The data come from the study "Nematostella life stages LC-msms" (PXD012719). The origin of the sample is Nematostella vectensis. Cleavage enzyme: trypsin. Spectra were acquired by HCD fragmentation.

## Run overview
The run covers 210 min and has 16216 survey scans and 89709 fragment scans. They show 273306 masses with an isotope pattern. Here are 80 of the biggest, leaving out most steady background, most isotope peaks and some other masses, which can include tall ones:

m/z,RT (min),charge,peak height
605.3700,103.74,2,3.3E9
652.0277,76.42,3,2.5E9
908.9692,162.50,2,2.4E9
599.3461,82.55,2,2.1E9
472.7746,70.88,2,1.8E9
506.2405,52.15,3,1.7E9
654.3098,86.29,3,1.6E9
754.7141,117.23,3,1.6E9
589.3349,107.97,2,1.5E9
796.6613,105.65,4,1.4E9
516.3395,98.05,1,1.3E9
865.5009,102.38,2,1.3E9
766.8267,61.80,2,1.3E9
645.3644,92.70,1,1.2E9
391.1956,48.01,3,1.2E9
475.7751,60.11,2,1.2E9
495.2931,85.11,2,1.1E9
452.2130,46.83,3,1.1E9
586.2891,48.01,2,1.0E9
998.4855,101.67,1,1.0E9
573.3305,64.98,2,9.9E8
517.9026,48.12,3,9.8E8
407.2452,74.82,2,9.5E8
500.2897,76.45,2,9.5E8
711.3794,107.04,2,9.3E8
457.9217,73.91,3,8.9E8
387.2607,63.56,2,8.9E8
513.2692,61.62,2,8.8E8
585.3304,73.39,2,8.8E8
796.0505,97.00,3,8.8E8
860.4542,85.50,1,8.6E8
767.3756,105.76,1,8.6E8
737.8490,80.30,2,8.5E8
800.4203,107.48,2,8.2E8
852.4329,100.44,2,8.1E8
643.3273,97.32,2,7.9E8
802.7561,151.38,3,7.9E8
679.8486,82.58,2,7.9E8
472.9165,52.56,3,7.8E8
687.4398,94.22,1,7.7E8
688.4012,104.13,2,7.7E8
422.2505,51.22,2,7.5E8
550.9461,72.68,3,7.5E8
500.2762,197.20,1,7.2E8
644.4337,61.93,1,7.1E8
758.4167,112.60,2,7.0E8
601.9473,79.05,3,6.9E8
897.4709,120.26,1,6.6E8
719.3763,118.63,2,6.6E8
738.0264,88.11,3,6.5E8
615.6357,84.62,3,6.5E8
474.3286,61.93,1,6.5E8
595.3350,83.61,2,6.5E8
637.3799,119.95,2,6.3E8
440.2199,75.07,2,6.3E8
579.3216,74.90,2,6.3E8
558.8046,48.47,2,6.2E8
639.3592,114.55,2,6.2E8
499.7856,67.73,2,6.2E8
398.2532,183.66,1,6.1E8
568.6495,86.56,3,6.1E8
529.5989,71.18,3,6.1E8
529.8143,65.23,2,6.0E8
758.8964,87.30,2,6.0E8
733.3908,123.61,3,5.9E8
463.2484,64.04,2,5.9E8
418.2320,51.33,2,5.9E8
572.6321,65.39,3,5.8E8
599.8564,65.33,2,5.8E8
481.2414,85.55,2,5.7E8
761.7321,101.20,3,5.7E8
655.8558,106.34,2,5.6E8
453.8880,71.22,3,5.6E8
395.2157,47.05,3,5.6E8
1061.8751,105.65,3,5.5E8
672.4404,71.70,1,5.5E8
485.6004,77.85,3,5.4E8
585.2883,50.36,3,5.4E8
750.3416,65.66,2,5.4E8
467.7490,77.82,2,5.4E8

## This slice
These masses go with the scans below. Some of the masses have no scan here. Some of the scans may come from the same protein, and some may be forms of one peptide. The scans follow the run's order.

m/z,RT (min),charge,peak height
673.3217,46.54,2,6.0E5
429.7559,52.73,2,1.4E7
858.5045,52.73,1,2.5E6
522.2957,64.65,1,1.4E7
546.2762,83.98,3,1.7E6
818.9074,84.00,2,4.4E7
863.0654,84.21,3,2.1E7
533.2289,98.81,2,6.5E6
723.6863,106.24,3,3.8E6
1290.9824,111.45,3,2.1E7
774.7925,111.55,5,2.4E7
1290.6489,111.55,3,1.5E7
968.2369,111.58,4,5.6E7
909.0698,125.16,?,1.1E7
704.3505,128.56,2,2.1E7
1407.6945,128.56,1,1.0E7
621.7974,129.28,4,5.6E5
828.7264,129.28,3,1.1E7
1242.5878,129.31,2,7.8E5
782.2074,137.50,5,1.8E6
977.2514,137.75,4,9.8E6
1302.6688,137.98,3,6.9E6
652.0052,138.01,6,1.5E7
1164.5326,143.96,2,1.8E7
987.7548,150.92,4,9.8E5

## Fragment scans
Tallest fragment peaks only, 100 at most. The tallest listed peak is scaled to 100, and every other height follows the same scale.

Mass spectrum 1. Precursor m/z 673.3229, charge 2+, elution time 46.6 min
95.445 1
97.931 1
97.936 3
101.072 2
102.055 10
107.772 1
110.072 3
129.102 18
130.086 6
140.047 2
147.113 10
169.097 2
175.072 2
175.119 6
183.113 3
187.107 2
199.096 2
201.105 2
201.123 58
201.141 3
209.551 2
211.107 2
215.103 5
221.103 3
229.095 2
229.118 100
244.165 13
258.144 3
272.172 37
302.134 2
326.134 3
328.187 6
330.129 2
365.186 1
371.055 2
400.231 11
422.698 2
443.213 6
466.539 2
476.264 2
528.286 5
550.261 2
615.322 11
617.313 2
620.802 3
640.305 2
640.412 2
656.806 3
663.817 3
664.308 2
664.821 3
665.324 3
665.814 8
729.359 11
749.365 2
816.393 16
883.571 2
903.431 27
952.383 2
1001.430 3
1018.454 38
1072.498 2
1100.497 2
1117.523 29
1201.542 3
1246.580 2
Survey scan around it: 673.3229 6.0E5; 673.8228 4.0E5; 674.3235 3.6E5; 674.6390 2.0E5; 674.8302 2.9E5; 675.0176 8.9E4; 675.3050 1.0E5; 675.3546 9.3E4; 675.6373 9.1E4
Proposed peptide: VEVDSSNSQQPR
Estimated probability: 99%
Source protein: Tudor domain-containing protein (NEMVEDRAFT_v1g247841, A7SWQ8)
Peak labels:
229.118 b2
201.123 a2
1018.454 y9
272.172 y2
1117.523 y10
903.431 y8
816.393 y7
729.359 y6
400.231 y3
615.322 y5
102.055 Imm-E
443.213 b4
328.187 b3
175.119 y1
528.286 y4
215.103 int(VD)
1001.430 y9-NH3
302.134 int(VDS)
187.107 int(VD-CO)
1100.497 y10-NH3
101.072 Imm-Q
211.107 b2-H2O
1246.580 y11
664.308 p-H2O++
550.261 y10-H2O++
175.072 int(SS)
365.186 y6++

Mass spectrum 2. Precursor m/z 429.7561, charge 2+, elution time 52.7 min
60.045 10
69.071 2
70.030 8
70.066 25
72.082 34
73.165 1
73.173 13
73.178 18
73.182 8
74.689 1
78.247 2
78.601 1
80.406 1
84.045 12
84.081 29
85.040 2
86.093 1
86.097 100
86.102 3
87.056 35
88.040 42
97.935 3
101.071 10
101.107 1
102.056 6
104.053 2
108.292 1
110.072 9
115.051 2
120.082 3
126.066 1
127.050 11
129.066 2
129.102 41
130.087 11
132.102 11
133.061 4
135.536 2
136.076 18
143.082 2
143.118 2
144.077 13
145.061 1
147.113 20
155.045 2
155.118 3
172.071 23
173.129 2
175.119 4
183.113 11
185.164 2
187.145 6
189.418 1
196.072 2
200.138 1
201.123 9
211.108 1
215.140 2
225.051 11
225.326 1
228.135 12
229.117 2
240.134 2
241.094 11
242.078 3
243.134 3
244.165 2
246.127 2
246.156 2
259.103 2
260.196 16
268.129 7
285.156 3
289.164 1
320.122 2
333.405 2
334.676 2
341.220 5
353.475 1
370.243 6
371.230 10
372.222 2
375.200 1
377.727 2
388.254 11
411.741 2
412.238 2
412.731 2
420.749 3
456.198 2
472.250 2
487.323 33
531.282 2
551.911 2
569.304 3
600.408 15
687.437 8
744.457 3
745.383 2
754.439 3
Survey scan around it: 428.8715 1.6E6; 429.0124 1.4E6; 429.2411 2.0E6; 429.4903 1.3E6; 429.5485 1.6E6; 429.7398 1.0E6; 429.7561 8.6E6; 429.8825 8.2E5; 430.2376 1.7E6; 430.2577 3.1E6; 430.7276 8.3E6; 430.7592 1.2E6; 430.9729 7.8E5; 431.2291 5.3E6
Proposed peptide: NGSIVQLK
Estimated probability: 99%
Source protein: Tudor domain-containing protein (NEMVEDRAFT_v1g247841, A7SWQ8)
Peak labels:
86.097 Imm-L/I
129.102 y1-H2O
87.056 a1
72.082 Imm-V
487.323 y4
84.081 Imm-K-NH3
172.071 b2
147.113 y1
260.196 y2
600.408 y5
144.077 a2
84.045 Imm-Q-NH3
228.135 int(VQ)
388.254 y3
127.050 int(GS-H2O)
130.087 y1-NH3
241.094 b3-H2O
183.113 int(SI-H2O)
60.045 Imm-S
371.230 y3-NH3
101.071 Imm-Q
201.123 int(SI)
687.437 y6
370.243 y3-H2O
341.220 int(IVQ)
420.749 p-H2O++
744.457 y7
242.078 b3-NH3
244.165 y4++
259.103 b3
173.129 int(SI-CO)
155.045 b2-NH3
145.061 int(GS)
200.138 int(VQ-CO)
101.107 Imm-K

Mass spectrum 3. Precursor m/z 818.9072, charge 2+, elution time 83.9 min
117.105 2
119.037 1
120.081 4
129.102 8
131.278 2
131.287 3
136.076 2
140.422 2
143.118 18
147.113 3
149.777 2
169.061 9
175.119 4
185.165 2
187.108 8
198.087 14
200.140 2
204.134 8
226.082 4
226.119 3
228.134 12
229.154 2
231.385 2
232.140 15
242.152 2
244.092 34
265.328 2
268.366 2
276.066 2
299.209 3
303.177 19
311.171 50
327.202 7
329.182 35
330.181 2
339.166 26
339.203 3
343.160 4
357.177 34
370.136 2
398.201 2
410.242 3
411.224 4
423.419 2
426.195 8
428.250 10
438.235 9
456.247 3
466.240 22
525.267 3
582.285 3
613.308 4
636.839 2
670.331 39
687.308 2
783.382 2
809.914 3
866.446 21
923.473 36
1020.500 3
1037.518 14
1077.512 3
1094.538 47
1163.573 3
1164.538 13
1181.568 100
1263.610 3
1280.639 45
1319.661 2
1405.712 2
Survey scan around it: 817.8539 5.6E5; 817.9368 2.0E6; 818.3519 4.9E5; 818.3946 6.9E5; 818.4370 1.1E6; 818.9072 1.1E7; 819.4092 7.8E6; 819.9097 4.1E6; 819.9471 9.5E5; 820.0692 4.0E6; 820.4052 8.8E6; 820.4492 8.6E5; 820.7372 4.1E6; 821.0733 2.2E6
Proposed peptide: EGGIVSGNGPVGFYAGR
Estimated probability: 99%
Source protein: Tudor domain-containing protein (NEMVEDRAFT_v1g247841, A7SWQ8)
Peak labels:
1181.568 y12
311.171 int(GPVG)
1094.538 y11
1280.639 y13
670.331 y6
923.473 y9
329.182 a4
244.092 b3
357.177 b4
339.166 b4-H2O
466.240 y4
866.446 y8
303.177 y3
232.140 y2
1037.518 y10
1164.538 y12-NH3
228.134 int(GGI)
428.250 a5
169.061 b2-H2O
438.235 b5-H2O
187.108 int(VS)
327.202 int(GGIV)
613.308 y5
120.081 Imm-F
175.119 y1
226.082 b3-H2O
525.267 b6-H2O
582.285 b7-H2O
456.247 b5
1263.610 y13-NH3
1077.512 y11-NH3
136.076 Imm-Y

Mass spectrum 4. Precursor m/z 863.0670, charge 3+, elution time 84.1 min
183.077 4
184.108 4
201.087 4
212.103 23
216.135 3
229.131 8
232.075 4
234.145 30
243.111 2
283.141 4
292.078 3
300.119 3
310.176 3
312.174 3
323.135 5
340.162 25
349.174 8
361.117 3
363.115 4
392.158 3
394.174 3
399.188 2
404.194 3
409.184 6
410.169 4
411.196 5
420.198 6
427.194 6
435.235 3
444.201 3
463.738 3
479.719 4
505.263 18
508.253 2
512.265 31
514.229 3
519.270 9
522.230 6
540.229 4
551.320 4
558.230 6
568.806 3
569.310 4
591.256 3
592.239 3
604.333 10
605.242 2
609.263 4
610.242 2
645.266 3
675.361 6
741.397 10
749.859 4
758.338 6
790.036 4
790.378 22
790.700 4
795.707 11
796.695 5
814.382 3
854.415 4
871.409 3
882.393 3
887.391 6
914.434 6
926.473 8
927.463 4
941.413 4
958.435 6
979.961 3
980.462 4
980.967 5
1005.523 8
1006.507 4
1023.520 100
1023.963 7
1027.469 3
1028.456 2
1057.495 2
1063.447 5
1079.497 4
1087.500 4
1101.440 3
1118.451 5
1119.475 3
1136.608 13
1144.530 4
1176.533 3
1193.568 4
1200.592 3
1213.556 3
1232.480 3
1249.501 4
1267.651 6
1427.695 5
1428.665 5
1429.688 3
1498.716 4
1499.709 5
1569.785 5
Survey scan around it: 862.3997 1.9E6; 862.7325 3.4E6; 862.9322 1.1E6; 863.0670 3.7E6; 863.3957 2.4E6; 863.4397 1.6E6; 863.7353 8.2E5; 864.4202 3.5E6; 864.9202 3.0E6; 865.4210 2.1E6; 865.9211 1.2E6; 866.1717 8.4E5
Proposed peptide: EAPNQSMSLEAC(+57.02)MLPGQHVGVDSK as its M+2 isotope
Estimated probability: 99%
Source protein: a variant or close relative of Tudor domain-containing protein (NEMVEDRAFT_v1g247841, A7SWQ8)
Peak labels:
1023.520 y10
512.265 y10++
234.145 y2
340.162 int(PNQ)
212.103 int(PN)
505.263 y5
1136.608 y11
795.707 y22+++
604.333 y6
741.397 y7
519.270 int(PGQHV)
926.473 y9
349.174 y3
1005.523 y10-H2O
914.434 y17++
427.194 int(PNQS)
522.230 b5-H2O
958.435 b9
1267.651 y12
420.198 int(PGQH)
1427.695 y13
980.967 y18++ M+2
411.196 int(APNQ)
1499.709 y14 M+1
184.108 int(PN-CO)
1006.507 y10-NH3
1498.716 y14
1144.530 y21++
363.115 int(AC(+57.02)M)
749.859 y14++
941.413 b9-NH3
609.263 b6-H2O
201.087 b2
183.077 b2-H2O
283.141 int(APN)
980.462 y18++ M+1
1087.500 y20++
232.075 int(AC(+57.02))
569.310 y11++ M+1
814.382 y15++
216.135 y2-H2O
568.806 y11++
463.738 y9++
435.235 y8++
1176.533 b22++
645.266 int(PNQSMS)
394.174 b4-H2O
361.117 int(EAC(+57.02))
979.961 y18++
292.078 int(C(+57.02)M)
243.111 int(NQ)
610.242 b6-NH3

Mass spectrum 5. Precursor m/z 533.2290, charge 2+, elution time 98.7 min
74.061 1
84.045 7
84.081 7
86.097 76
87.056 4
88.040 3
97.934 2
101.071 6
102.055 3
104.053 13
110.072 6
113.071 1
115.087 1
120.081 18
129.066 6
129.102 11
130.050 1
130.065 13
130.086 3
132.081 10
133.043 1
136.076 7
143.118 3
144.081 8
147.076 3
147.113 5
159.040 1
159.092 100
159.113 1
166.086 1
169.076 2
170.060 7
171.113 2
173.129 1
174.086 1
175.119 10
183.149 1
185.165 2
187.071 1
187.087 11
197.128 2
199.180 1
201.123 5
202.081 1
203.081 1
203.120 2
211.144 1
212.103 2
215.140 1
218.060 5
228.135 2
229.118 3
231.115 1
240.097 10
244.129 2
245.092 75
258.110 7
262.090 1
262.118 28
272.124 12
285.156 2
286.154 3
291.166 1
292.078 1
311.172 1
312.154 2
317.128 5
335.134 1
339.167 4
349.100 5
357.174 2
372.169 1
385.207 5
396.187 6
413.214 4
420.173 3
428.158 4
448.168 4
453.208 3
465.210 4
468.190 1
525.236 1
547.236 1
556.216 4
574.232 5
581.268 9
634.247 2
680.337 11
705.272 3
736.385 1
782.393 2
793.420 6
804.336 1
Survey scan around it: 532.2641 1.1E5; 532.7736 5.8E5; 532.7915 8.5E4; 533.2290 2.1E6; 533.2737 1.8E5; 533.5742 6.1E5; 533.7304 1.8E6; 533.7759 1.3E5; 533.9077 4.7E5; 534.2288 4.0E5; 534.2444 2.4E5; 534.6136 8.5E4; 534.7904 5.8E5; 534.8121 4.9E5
Proposed peptide: EQVGC(+57.02)MVWG
Estimated probability: 60%
Source protein: a variant or close relative of Tudor domain-containing protein (NEMVEDRAFT_v1g247841, A7SWQ8), if the peptide is right
Peak labels:
159.092 Imm-W
262.118 y2
104.053 Imm-M
240.097 b2-H2O
84.045 Imm-E-H2O
258.110 b2
396.187 b4-H2O
101.071 Imm-Q
349.100 int(GC(+57.02)M)
574.232 b5
317.128 int(VGC(+57.02))
448.168 int(VGC(+57.02)M)
339.167 b3-H2O
556.216 b5-H2O
705.272 b6
102.055 a1
357.174 b3
285.156 int(QVG)
133.043 Imm-C(cam)
804.336 b7

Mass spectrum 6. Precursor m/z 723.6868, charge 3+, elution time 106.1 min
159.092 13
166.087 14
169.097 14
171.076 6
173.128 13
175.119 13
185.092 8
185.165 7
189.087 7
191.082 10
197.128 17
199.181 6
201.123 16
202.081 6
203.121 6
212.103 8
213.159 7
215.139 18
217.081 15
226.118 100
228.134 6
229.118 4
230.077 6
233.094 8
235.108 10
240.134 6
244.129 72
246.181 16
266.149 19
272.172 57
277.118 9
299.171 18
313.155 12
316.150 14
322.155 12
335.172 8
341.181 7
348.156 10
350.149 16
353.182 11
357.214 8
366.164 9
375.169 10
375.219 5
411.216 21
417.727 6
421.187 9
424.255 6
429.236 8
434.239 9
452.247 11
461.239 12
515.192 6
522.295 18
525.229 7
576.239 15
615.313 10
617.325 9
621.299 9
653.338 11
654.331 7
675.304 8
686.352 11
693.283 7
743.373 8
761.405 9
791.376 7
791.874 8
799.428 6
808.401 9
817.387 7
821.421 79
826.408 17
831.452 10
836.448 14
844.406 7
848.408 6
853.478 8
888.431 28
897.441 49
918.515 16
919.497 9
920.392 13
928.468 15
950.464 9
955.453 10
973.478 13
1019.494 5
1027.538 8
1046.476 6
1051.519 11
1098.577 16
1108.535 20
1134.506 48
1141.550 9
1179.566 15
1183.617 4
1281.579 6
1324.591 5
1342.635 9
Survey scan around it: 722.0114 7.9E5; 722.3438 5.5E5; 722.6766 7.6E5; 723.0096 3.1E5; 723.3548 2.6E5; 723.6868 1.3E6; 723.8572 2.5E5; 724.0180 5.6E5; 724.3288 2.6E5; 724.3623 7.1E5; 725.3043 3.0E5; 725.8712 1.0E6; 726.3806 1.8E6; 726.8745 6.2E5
Proposed peptide: GSVMPPASVYAGTEPAMFEVK as its M+1 isotope
Estimated probability: 99%
Source protein: a variant or close relative of Tudor domain-containing protein (NEMVEDRAFT_v1g247841, A7SWQ8)
Peak labels:
226.118 b3-H2O
821.421 y7
244.129 b3
897.441 y17++
888.431 y17-H2O++
411.216 y7++
1108.535 y10
266.149 int(PPA)
522.295 y4
826.408 b9
246.181 y2
1179.566 y11
1051.519 y9
452.247 int(PPASV)
653.338 y5
353.182 int(PPAS)
615.313 int(PPASVY)
375.169 b4
950.464 y8
808.401 b9-H2O
1342.635 y12
791.874 y15-NH3++
357.214 y3-H2O
791.376 y15-H2O++
375.219 y3

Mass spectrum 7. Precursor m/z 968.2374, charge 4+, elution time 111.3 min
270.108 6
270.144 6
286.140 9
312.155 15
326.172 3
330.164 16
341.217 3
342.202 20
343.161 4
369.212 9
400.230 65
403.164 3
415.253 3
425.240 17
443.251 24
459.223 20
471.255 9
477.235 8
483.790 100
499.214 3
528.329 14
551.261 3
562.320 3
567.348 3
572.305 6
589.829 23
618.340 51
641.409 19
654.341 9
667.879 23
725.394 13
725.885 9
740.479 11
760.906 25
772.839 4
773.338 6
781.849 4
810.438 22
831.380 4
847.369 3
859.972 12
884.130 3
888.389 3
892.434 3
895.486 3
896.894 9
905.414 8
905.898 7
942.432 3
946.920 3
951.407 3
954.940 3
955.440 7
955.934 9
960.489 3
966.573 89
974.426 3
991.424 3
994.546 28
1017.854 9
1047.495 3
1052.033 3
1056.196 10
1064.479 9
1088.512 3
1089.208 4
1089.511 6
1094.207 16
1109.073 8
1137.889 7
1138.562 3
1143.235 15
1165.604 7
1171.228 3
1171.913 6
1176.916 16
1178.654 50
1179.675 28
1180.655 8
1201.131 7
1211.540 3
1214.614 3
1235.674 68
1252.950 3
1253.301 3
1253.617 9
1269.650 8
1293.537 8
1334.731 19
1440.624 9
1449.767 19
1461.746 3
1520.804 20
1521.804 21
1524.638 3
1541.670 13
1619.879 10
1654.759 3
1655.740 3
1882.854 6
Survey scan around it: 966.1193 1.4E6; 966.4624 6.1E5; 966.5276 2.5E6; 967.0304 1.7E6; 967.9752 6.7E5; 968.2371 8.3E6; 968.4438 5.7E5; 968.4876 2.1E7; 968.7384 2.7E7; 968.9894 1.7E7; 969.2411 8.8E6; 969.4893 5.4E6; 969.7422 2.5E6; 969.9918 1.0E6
Proposed peptide: IDITFNDGDNVQHAINDPTAVVADVGPDPEVLKPGAR
Estimated probability: 99%
Source protein: Tudor domain-containing protein (NEMVEDRAFT_v1g247841, A7SWQ8)
Peak labels:
483.790 y9++
966.573 y9
1235.674 y12
400.230 y4
618.340 y12++
1178.654 y11
994.546 y20++
760.906 y15++
443.251 b4
589.829 y11++
667.879 y13++
810.438 y16++
1521.804 y15 M+1
342.202 b3
1520.804 y15
641.409 y6
1449.767 y14
1334.731 y13
425.240 b4-H2O
1176.916 y34+++
330.164 int(DIT)
1094.207 y32+++
312.155 int(DIT-H2O)
1143.235 y33+++
528.329 y5
725.394 y14++
859.972 y17++
740.479 y7
1619.879 y16
1056.196 y31+++
369.212 int(PTAV)
1017.854 y30+++
286.140 int(VAD)
1109.073 y22++
1269.650 y25++
477.235 int(DITF)
1165.604 y23++
1201.131 y24++
572.305 b5-H2O
270.108 int(GPD)
270.144 int(PTA)
1882.854 b17
343.161 int(IND)
1252.950 y36+++
326.172 int(PEV)
567.348 int(PEVLK)
1214.614 y35+++
341.217 int(AVVA)
895.486 y18++
991.424 b9
415.253 a4

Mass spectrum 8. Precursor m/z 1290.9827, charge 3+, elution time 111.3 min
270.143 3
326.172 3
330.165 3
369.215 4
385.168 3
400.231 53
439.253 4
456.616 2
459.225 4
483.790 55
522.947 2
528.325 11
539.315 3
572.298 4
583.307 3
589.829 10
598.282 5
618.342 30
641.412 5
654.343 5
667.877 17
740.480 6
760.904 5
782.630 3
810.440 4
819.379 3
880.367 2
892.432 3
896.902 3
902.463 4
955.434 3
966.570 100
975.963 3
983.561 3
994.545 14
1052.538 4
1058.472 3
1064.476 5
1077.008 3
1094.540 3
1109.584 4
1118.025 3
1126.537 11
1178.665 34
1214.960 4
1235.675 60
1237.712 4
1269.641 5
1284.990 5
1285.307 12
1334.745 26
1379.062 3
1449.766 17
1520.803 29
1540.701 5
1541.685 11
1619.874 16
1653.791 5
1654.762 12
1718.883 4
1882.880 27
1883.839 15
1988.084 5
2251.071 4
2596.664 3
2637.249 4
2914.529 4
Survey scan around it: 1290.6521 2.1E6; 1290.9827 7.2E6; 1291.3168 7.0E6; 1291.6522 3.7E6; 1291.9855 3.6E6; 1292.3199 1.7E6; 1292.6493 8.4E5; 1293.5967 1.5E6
Proposed peptide: IDITFNDGDNVQHAINDPTAVVADVGPDPEVLKPGAR as its M+1 isotope
Estimated probability: 60%
Could also be: IDITFNDGDNVQHAIN(+0.98)DPTAVVADVGPDPEVLKPGAR 20%
Source protein: Tudor domain-containing protein (NEMVEDRAFT_v1g247841, A7SWQ8)
Peak labels under the best match:
966.570 y9
1235.675 y12
483.790 y9++
400.231 y4
1178.665 y11
618.342 y12++
1520.803 y15
1334.745 y13
667.877 y13++
1449.766 y14
1619.874 y16
994.545 y20++
528.325 y5
589.829 y11++
740.480 y7
1653.791 b15
641.412 y6
760.904 y15++
1540.701 b14
1988.084 y20
810.440 y16++
369.215 int(PTAV)
2251.071 b21
439.253 int(PEVL)
819.379 b7
330.165 int(DIT)
270.143 int(PTA)
326.172 int(PEV)

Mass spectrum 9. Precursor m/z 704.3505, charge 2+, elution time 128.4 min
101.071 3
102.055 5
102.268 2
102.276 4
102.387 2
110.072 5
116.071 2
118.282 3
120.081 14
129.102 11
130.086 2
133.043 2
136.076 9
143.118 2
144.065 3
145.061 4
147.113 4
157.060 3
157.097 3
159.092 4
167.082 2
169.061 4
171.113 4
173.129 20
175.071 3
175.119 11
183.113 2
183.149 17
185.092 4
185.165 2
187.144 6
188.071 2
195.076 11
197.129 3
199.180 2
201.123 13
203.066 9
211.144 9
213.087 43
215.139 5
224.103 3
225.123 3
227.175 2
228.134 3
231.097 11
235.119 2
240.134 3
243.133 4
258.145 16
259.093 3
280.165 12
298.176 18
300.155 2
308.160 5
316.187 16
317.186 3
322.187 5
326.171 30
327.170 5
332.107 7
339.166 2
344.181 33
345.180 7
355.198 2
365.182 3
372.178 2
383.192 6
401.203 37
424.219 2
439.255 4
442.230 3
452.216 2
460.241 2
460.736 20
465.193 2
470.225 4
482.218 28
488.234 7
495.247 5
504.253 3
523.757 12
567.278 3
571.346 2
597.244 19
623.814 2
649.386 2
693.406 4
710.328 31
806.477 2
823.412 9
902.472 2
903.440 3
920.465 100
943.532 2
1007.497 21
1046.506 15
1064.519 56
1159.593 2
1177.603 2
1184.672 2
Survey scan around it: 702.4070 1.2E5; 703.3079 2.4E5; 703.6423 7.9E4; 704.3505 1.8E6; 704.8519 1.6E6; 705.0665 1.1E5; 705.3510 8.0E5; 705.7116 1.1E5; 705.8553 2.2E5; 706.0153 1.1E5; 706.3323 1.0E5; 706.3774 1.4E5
Proposed peptide: (+42.01)-TSLGSPILDC(+57.02)FR
Estimated probability: 99%
Source protein: Tudor domain-containing protein (NEMVEDRAFT_v1g247841, A7SWQ8)
Peak labels:
920.465 y7
1064.519 y9
213.087 b2-H2O
401.203 b4
344.181 b3
710.328 y5
326.171 b3-H2O
482.218 y3
1007.497 y8
173.129 int(SL-CO)
460.736 y7++
597.244 y4
298.176 int(SPI)
183.149 int(PI-CO)
316.187 a3
258.145 int(SLG)
1046.506 y9-H2O
120.081 Imm-F
201.123 int(SL)
280.165 int(SPI-H2O)
523.757 y9-H2O++
175.119 y1
231.097 b2
211.144 int(PI)
823.412 y6
488.234 b5
383.192 b4-H2O
322.187 y2
495.247 y8-H2O++
439.255 int(PILD)
145.061 int(GS)
171.113 int(LG)
470.225 b5-H2O
185.092 int(SP)
903.440 y7-NH3
567.278 b6-H2O
157.097 int(SP-CO)
144.065 b1
504.253 y8++
240.134 int(SLG-H2O)
623.814 y11-H2O++
167.082 int(SP-H2O)
355.198 int(LGSP)
199.180 int(IL-CO)
133.043 Imm-C(cam)
460.241 a5
143.118 int(LG-CO)
1177.603 y10
116.071 a1
227.175 int(IL)
465.193 y3-NH3
183.113 int(SL-H2O)
1159.593 y10-H2O

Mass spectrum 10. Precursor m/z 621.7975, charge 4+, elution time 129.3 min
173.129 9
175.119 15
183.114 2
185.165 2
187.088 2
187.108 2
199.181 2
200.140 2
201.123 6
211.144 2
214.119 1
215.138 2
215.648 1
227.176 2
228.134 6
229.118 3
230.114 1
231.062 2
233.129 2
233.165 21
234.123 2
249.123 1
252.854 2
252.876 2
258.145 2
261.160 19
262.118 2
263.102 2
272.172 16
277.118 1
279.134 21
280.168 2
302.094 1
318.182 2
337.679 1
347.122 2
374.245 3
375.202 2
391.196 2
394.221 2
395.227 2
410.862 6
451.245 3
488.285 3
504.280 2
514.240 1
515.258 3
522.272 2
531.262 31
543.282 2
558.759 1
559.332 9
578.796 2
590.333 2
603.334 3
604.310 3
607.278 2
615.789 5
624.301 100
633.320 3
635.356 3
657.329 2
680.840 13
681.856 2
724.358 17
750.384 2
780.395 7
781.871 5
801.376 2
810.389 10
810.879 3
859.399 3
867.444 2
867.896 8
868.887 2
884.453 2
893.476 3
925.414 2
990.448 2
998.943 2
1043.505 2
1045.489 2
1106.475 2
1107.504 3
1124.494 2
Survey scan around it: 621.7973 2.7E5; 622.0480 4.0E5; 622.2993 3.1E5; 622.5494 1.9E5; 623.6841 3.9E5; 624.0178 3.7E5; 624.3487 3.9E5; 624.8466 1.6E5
Proposed peptide: FLLNFDDGDSIWC(+57.02)NLDEVRR
Estimated probability: 99%
Source protein: a variant or close relative of Tudor domain-containing protein (NEMVEDRAFT_v1g247841, A7SWQ8)
Peak labels:
624.301 y9++
531.262 y8++
233.165 a2
261.160 b2
724.358 y11++
175.119 y1
680.840 y10++
810.389 y13++
173.129 int(SI-CO)
559.332 y4
867.896 y14++
228.134 int(LN)
201.123 int(SI)
615.789 y9-NH3++
781.871 y12++
229.118 int(LD)
451.245 y7++
635.356 b5
488.285 b4
374.245 b3
199.181 int(LL-CO)
280.168 y4++
1106.475 b10-H2O
183.114 int(SI-H2O)
801.376 y13-H2O++
375.202 int(LNF)
884.453 y7-NH3
234.123 int(NF-CO)
1043.505 y8-H2O
200.140 int(LN-CO)
231.062 int(DD)
227.176 int(LL)
1124.494 b10
925.414 y15++
998.943 y16++
263.102 int(FD)
262.118 int(NF)
750.384 b6
657.329 y5-NH3
394.221 y6++
337.679 y5++
215.648 y3++

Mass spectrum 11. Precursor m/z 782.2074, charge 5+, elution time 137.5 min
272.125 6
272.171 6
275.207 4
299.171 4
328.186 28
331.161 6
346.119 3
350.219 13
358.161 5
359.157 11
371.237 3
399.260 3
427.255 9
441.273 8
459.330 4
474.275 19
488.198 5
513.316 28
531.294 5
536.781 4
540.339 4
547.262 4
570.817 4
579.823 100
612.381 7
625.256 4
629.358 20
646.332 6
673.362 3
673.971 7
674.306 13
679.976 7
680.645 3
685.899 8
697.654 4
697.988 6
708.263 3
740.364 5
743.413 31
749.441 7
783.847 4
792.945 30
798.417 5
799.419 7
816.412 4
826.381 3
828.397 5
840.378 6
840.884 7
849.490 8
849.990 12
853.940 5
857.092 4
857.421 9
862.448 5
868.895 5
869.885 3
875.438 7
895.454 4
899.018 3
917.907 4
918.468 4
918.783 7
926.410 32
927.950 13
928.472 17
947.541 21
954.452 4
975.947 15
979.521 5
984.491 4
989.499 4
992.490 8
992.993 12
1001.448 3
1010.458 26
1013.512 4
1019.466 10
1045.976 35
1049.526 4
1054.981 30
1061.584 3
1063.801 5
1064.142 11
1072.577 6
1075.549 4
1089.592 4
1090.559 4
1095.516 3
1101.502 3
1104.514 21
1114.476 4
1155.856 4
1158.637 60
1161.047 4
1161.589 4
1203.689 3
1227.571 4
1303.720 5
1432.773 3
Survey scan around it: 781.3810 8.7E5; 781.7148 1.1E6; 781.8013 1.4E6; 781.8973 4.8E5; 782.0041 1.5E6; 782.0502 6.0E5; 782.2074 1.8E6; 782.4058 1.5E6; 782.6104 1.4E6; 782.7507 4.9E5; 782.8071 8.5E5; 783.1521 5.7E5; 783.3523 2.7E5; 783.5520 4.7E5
Proposed peptide: IHVTFDDGDNISHDLGDVSAVIVDLVPNPTHVPIGAR as its M+2 isotope
Estimated probability: 99%
Source protein: a variant or close relative of Tudor domain-containing protein (NEMVEDRAFT_v1g247841, A7SWQ8)
Peak labels:
579.823 y11++
1158.637 y11
1045.976 b20-H2O++
926.410 b17++
743.413 y14++
792.945 y15++
1054.981 b20++
328.186 int(IVD)
513.316 y5
1010.458 b19-H2O++
947.541 y9
1104.514 b21++
629.358 y12++
474.275 y9++
975.947 b18++
350.219 b3
849.990 y16++ M+1
359.157 int(GDVS)
1019.466 b19++
427.255 int(VIVD)
685.899 y13++
441.273 int(IVDL)
849.490 y16++
749.441 y7
612.381 y6
679.976 b19+++
272.125 int(GDV)
646.332 int(PNPTHV)
868.895 b16++
531.294 y10++
828.397 b7
570.817 y11-H2O++
547.262 int(PNPTH)
1161.047 b22++
1227.571 b11
1114.476 b10
783.847 b14++
1061.584 y10
899.018 y17++
1095.516 b21-H2O++

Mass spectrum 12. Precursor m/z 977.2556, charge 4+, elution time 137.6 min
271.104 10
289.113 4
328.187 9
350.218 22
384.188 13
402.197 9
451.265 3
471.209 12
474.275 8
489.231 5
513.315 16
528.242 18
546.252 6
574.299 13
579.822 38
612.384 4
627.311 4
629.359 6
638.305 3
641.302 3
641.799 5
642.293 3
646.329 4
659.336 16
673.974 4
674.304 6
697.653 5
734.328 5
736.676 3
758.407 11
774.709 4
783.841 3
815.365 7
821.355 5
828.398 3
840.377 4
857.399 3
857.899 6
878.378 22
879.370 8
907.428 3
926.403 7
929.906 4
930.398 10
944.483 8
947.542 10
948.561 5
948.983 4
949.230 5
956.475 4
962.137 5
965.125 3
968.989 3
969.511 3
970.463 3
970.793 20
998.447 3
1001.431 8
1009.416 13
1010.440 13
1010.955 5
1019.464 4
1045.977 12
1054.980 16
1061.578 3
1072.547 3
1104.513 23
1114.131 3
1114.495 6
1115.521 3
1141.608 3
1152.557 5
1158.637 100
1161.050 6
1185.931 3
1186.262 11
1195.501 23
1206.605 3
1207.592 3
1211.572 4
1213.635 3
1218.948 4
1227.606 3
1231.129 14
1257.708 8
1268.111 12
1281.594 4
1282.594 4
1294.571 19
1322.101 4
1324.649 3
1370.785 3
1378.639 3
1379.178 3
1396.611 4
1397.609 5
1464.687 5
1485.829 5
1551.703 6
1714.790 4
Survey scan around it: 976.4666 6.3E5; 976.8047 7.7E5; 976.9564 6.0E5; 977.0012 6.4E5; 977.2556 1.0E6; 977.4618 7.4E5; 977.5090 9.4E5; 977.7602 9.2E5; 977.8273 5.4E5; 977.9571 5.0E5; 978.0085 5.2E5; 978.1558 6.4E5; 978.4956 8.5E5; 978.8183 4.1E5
Proposed peptide: IHVTFDDGDNISHDLGDVSAVIVDLVPNPTHVPIGAR as its M+1 isotope
Estimated probability: 99%
Source protein: a variant or close relative of Tudor domain-containing protein (NEMVEDRAFT_v1g247841, A7SWQ8)
Peak labels:
1158.637 y11
579.822 y11++
1104.513 b21++
350.218 b3
1054.980 b20++
513.315 y5
1010.440 b19-H2O++
1268.111 b24++
1045.977 b20-H2O++
1186.262 y34+++ M+1
947.542 y9
328.187 int(IVD)
1257.708 y12
474.275 y9++
926.403 b17++
629.359 y12++
1114.495 b10
1161.050 b22++
1010.955 b19-NH3++
1485.829 y14
1152.557 b22-NH3++
1019.464 b19++
612.384 y6
1218.948 y35+++
646.329 int(PNPTHV)
840.377 b15++
1324.649 b25++
783.841 b14++
828.398 b7
736.676 b21+++
1185.931 y34+++
1061.578 y10
1141.608 y11-NH3
451.265 b4
1370.785 y13

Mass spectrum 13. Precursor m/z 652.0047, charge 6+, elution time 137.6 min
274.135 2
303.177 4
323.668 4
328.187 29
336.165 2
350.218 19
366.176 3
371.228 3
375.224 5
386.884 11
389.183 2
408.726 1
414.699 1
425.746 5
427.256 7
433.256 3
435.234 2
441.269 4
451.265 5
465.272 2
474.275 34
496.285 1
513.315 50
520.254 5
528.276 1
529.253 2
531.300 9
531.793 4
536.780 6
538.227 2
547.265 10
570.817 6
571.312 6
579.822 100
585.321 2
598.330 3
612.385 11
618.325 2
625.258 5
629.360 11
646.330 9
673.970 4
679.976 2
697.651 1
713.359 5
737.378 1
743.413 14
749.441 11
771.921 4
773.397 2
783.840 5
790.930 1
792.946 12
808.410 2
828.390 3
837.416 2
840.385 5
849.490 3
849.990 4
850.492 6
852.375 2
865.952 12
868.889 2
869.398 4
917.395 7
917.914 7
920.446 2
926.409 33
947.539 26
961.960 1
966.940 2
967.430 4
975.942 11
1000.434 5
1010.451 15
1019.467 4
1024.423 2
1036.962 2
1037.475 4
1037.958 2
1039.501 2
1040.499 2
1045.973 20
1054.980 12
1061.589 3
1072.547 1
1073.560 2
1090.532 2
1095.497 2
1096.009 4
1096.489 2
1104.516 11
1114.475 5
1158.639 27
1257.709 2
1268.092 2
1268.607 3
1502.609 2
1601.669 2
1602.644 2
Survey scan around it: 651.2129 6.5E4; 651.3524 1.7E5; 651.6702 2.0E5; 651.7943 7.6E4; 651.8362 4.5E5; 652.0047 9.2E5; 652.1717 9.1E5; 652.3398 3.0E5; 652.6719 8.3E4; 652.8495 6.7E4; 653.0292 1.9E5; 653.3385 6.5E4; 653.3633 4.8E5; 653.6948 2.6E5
Proposed peptide: IHVTFDDGDNISHDLGDVSAVIVDLVPNPTHVPIGAR as its M+2 isotope
Estimated probability: 99%
Source protein: a variant or close relative of Tudor domain-containing protein (NEMVEDRAFT_v1g247841, A7SWQ8)
Peak labels:
579.822 y11++
513.315 y5
474.275 y9++
926.409 b17++
328.187 int(IVD)
1158.639 y11
947.539 y9
1045.973 b20-H2O++
350.218 b3
1010.451 b19-H2O++
743.413 y14++
1054.980 b20++
792.946 y15++
629.360 y12++
386.884 y11+++
749.441 y7
612.385 y6
1104.516 b21++
975.942 b18++
547.265 int(PNPTH)
531.300 y10++
646.330 int(PNPTHV)
427.256 int(VIVD)
917.395 b17-H2O++
571.312 y11-NH3++
850.492 y8
570.817 y11-H2O++
1000.434 b9
840.385 b15++
451.265 b4
375.224 y7++
425.746 y8++
713.359 b6
783.840 b14++
1114.475 b10
967.430 b18-NH3++
869.398 b16++ M+1
303.177 y3
1096.009 b21-NH3++
1019.467 b19++
849.990 y16++ M+1
441.269 int(IVDL)
828.390 b7
433.256 b4-H2O
371.228 int(SAVI)
1061.589 y10
598.330 b5
849.490 y16++
366.176 int(HDL)
336.165 int(PTH)
465.272 y9-H2O++
966.940 b18-H2O++
435.234 int(PTHV)
868.889 b16++
1268.092 b24++
1257.709 y12
1095.497 b21-H2O++
679.976 b19+++
496.285 y5-NH3
414.699 b7++

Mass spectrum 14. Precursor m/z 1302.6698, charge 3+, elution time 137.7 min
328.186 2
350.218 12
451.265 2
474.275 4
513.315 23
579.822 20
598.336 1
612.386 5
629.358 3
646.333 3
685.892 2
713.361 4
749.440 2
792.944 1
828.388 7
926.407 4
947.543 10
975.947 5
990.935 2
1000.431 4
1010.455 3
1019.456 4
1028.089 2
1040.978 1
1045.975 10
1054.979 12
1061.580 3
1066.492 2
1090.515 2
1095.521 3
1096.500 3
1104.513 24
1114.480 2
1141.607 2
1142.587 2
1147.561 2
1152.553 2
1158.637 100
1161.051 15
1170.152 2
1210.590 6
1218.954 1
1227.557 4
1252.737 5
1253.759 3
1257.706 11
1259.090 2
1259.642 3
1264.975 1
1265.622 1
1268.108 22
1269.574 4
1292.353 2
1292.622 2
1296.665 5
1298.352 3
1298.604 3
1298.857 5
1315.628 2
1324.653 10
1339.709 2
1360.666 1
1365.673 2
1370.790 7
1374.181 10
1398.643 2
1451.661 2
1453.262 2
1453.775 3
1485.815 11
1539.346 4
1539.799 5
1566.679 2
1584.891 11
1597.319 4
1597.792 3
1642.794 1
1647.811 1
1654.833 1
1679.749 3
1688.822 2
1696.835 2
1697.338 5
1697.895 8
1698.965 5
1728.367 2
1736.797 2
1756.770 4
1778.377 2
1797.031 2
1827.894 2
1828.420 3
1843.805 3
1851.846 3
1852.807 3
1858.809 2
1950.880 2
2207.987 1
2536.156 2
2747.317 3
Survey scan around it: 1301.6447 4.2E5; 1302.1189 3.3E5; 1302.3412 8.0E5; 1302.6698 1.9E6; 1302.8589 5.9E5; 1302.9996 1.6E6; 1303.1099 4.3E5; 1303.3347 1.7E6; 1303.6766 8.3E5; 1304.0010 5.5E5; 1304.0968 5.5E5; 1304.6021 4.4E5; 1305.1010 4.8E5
Proposed peptide: IHVTFDDGDNISHDLGDVSAVIVDLVPNPTHVPIGAR as its M+1 isotope
Estimated probability: 99%
Source protein: a variant or close relative of Tudor domain-containing protein (NEMVEDRAFT_v1g247841, A7SWQ8)
Peak labels:
1158.637 y11
1104.513 b21++
513.315 y5
1268.108 b24++
579.822 y11++
1161.051 b22++
1054.979 b20++
350.218 b3
1485.815 y14
1584.891 y15
1257.706 y12
1045.975 b20-H2O++
1324.653 b25++
1374.181 b26++
947.543 y9
828.388 b7
1370.790 y13
1210.590 b23++
1697.338 b32++ M+1
975.947 b18++
1296.665 p-NH3+++
612.386 y6
926.407 b17++
1019.456 b19++
713.361 b6
1227.557 b11
1000.431 b9
474.275 y9++
629.358 y12++
1061.580 y10
1453.775 y28++ M+1
1010.455 b19-H2O++
1851.846 b17
646.333 int(PNPTHV)
1679.749 b15
2747.317 b26
1095.521 b21-H2O++
749.440 y7
1950.880 b18
451.265 b4
1696.835 b32++
1315.628 b25-H2O++
1566.679 b14
1141.607 y11-NH3
1152.553 b22-NH3++
1778.377 y34++
1797.031 y17
1736.797 b16
1339.709 y26++
1259.090 b24-H2O++
328.186 int(IVD)
685.892 y13++
1365.673 b26-NH3++
1453.262 y28++
1827.894 y35++
1451.661 b13
1114.480 b10
1170.152 y23++
792.944 y15++
1218.954 y35+++
598.336 b5
2207.987 b21

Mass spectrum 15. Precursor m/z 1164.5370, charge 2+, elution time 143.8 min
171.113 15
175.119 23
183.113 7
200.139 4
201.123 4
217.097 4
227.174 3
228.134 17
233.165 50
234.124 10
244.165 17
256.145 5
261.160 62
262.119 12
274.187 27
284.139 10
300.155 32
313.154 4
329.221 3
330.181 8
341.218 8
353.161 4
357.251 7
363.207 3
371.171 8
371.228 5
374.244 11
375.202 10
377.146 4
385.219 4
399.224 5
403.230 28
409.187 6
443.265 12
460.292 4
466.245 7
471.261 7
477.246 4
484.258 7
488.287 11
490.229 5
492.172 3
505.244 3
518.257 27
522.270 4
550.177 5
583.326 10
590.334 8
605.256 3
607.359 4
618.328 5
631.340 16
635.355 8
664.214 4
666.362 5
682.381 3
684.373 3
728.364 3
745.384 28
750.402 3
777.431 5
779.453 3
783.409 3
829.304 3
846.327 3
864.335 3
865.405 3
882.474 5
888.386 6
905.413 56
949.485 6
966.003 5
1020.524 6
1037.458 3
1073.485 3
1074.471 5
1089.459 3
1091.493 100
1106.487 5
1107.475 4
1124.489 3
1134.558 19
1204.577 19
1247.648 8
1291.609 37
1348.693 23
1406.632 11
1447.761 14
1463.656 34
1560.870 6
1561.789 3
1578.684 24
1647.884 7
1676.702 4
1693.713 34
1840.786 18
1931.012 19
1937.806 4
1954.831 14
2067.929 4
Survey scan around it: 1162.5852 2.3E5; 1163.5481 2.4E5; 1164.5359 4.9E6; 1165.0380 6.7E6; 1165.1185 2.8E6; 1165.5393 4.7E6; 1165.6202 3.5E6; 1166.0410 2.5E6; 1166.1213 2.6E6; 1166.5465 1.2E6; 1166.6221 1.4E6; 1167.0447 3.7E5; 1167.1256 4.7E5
Against scan 10, the neutral mass is about 156.10 Da lighter. Recurring here: scan 10's b2, b3, b4, b5, b10 and y1. Shifted by that mass: scan 10's y4 to 403.230 (y3 here).
Proposed peptide: FLLNFDDGDSIWC(+57.02)NLDEVR
Estimated probability: 99%
Source protein: a variant or close relative of Tudor domain-containing protein (NEMVEDRAFT_v1g247841, A7SWQ8)
Peak labels:
1091.493 y8
261.160 b2
905.413 y7
233.165 a2
1291.609 y10
1693.713 y14
1463.656 y12
403.230 y3
745.384 y6
518.257 y4
274.187 y2
1578.684 y13
175.119 y1
1204.577 y9
1840.786 y15
228.134 int(LN)
631.340 y5
1954.831 y16
262.119 int(NF)
488.287 b4
374.244 b3
1406.632 y11
375.202 int(LNF)
234.124 int(NF-CO)
635.355 b5
341.218 int(LLN)
183.113 int(SI-H2O)
471.261 b4-NH3
888.386 y7-NH3
1074.471 y8-NH3
490.229 int(LNFD)
618.328 b5-NH3
1106.487 b10-H2O
200.139 int(LN-CO)
377.146 int(NFD)
201.123 int(SI)
385.219 y3-H2O
607.359 a5
1937.806 y16-NH3
460.292 a4
1037.458 b9
492.172 int(NFDD)
227.174 int(LL)
728.364 y6-NH3
865.405 b7
1073.485 y8-H2O
1124.489 b10

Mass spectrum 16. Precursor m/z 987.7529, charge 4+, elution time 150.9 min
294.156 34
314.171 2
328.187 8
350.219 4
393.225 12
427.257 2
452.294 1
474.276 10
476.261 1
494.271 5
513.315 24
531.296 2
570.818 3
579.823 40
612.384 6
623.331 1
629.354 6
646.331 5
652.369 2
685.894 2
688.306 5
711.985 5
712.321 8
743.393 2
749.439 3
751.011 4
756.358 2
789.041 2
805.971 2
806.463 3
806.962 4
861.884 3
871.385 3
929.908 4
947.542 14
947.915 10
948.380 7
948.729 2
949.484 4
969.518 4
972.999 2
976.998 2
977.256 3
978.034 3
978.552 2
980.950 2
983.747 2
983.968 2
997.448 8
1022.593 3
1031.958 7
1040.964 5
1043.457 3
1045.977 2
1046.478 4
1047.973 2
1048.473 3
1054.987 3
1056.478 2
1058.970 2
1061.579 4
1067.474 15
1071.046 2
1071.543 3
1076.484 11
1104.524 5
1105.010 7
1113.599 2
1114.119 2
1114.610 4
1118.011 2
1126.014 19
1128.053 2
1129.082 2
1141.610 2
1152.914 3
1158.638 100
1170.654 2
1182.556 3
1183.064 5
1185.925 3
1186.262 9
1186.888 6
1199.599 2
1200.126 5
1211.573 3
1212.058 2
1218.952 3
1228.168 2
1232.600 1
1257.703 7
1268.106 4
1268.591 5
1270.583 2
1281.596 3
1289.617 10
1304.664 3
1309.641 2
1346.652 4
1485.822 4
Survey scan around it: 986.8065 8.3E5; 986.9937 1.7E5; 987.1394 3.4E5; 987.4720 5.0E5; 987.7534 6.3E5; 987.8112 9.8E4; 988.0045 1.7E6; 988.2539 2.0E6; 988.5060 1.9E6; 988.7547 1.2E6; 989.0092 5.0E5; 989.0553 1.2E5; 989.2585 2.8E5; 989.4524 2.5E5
Proposed peptide: (+43.01)-IHVTFDDGDNISHDLGDVSAVIVDLVPNPTHVPIGAR
Estimated probability: 75%
Source protein: a variant or close relative of Tudor domain-containing protein (NEMVEDRAFT_v1g247841, A7SWQ8), if the peptide is right
Peak labels:
1158.638 y11
579.823 y11++
294.156 b2
513.315 y5
1126.014 b21++
1067.474 b20-H2O++
947.542 y9
393.225 b3
1076.484 b20++
947.915 b17++
474.276 y9++
1289.617 b24++
1186.262 y34+++ M+1
997.448 b18++
328.187 int(IVD)
1031.958 b19-H2O++
1257.703 y12
612.384 y6
629.354 y12++
1040.964 b19++
1183.064 b22++ M+1
494.271 b4
646.331 int(PNPTHV)
1485.822 y14
751.011 b21+++
1061.579 y10
871.385 b7
749.439 y7
1185.925 y34+++
1182.556 b22++
570.818 y11-H2O++
1043.457 b9
1218.952 y35+++
861.884 b15++
948.729 y36++++
1141.610 y11-NH3
652.369 y19+++
756.358 b6
531.296 y10++
685.894 y13++
1113.599 y22++
427.257 int(VIVD)
1270.583 b11
476.261 b4-H2O
623.331 b5-H2O

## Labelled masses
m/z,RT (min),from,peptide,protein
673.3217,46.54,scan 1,VEVDSSNSQQPR,Tudor domain-containing protein (A7SWQ8)
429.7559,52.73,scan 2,NGSIVQLK,Tudor domain-containing protein (A7SWQ8)
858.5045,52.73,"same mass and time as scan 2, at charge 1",NGSIVQLK,Tudor domain-containing protein (A7SWQ8)
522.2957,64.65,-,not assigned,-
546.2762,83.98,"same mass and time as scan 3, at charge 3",EGGIVSGNGPVGFYAGR,Tudor domain-containing protein (A7SWQ8)
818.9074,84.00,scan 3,EGGIVSGNGPVGFYAGR,Tudor domain-containing protein (A7SWQ8)
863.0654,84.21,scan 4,EAPNQSMSLEAC(+57.02)MLPGQHVGVDSK as its M+2 isotope,a variant or close relative of Tudor domain-containing protein (A7SWQ8)
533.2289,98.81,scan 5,EQVGC(+57.02)MVWG (uncertain),"a variant or close relative of Tudor domain-containing protein (A7SWQ8), if the peptide is right"
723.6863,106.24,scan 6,GSVMPPASVYAGTEPAMFEVK as its M+1 isotope,a variant or close relative of Tudor domain-containing protein (A7SWQ8)
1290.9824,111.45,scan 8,IDITFNDGDNVQHAINDPTAVVADVGPDPEVLKPGAR as its M+1 isotope (uncertain),Tudor domain-containing protein (A7SWQ8)
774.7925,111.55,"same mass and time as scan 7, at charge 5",IDITFNDGDNVQHAINDPTAVVADVGPDPEVLKPGAR,Tudor domain-containing protein (A7SWQ8)
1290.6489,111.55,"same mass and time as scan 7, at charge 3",IDITFNDGDNVQHAINDPTAVVADVGPDPEVLKPGAR,Tudor domain-containing protein (A7SWQ8)
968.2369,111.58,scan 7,IDITFNDGDNVQHAINDPTAVVADVGPDPEVLKPGAR,Tudor domain-containing protein (A7SWQ8)
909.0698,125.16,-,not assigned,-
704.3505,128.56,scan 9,(+42.01)-TSLGSPILDC(+57.02)FR,Tudor domain-containing protein (A7SWQ8)
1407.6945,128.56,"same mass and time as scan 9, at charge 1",(+42.01)-TSLGSPILDC(+57.02)FR,Tudor domain-containing protein (A7SWQ8)
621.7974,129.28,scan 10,FLLNFDDGDSIWC(+57.02)NLDEVRR,a variant or close relative of Tudor domain-containing protein (A7SWQ8)
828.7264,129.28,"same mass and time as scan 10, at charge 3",FLLNFDDGDSIWC(+57.02)NLDEVRR,a variant or close relative of Tudor domain-containing protein (A7SWQ8)
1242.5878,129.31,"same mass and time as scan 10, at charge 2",FLLNFDDGDSIWC(+57.02)NLDEVRR,a variant or close relative of Tudor domain-containing protein (A7SWQ8)
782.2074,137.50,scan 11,IHVTFDDGDNISHDLGDVSAVIVDLVPNPTHVPIGAR as its M+2 isotope,a variant or close relative of Tudor domain-containing protein (A7SWQ8)
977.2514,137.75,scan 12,IHVTFDDGDNISHDLGDVSAVIVDLVPNPTHVPIGAR as its M+1 isotope,a variant or close relative of Tudor domain-containing protein (A7SWQ8)
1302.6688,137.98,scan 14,IHVTFDDGDNISHDLGDVSAVIVDLVPNPTHVPIGAR as its M+1 isotope,a variant or close relative of Tudor domain-containing protein (A7SWQ8)
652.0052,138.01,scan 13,IHVTFDDGDNISHDLGDVSAVIVDLVPNPTHVPIGAR as its M+2 isotope,a variant or close relative of Tudor domain-containing protein (A7SWQ8)
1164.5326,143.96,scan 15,FLLNFDDGDSIWC(+57.02)NLDEVR,a variant or close relative of Tudor domain-containing protein (A7SWQ8)
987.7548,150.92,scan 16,(+43.01)-IHVTFDDGDNISHDLGDVSAVIVDLVPNPTHVPIGAR (uncertain),"a variant or close relative of Tudor domain-containing protein (A7SWQ8), if the peptide is right"

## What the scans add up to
- Scans 1, 2, 3, 4, 6, 7, 8, 9, 10, 11, 12, 13, 14 and 15: 10 peptides of Tudor domain-containing protein (NEMVEDRAFT_v1g247841, A7SWQ8) or of its close relatives. Scans 5 and 16 may belong here too.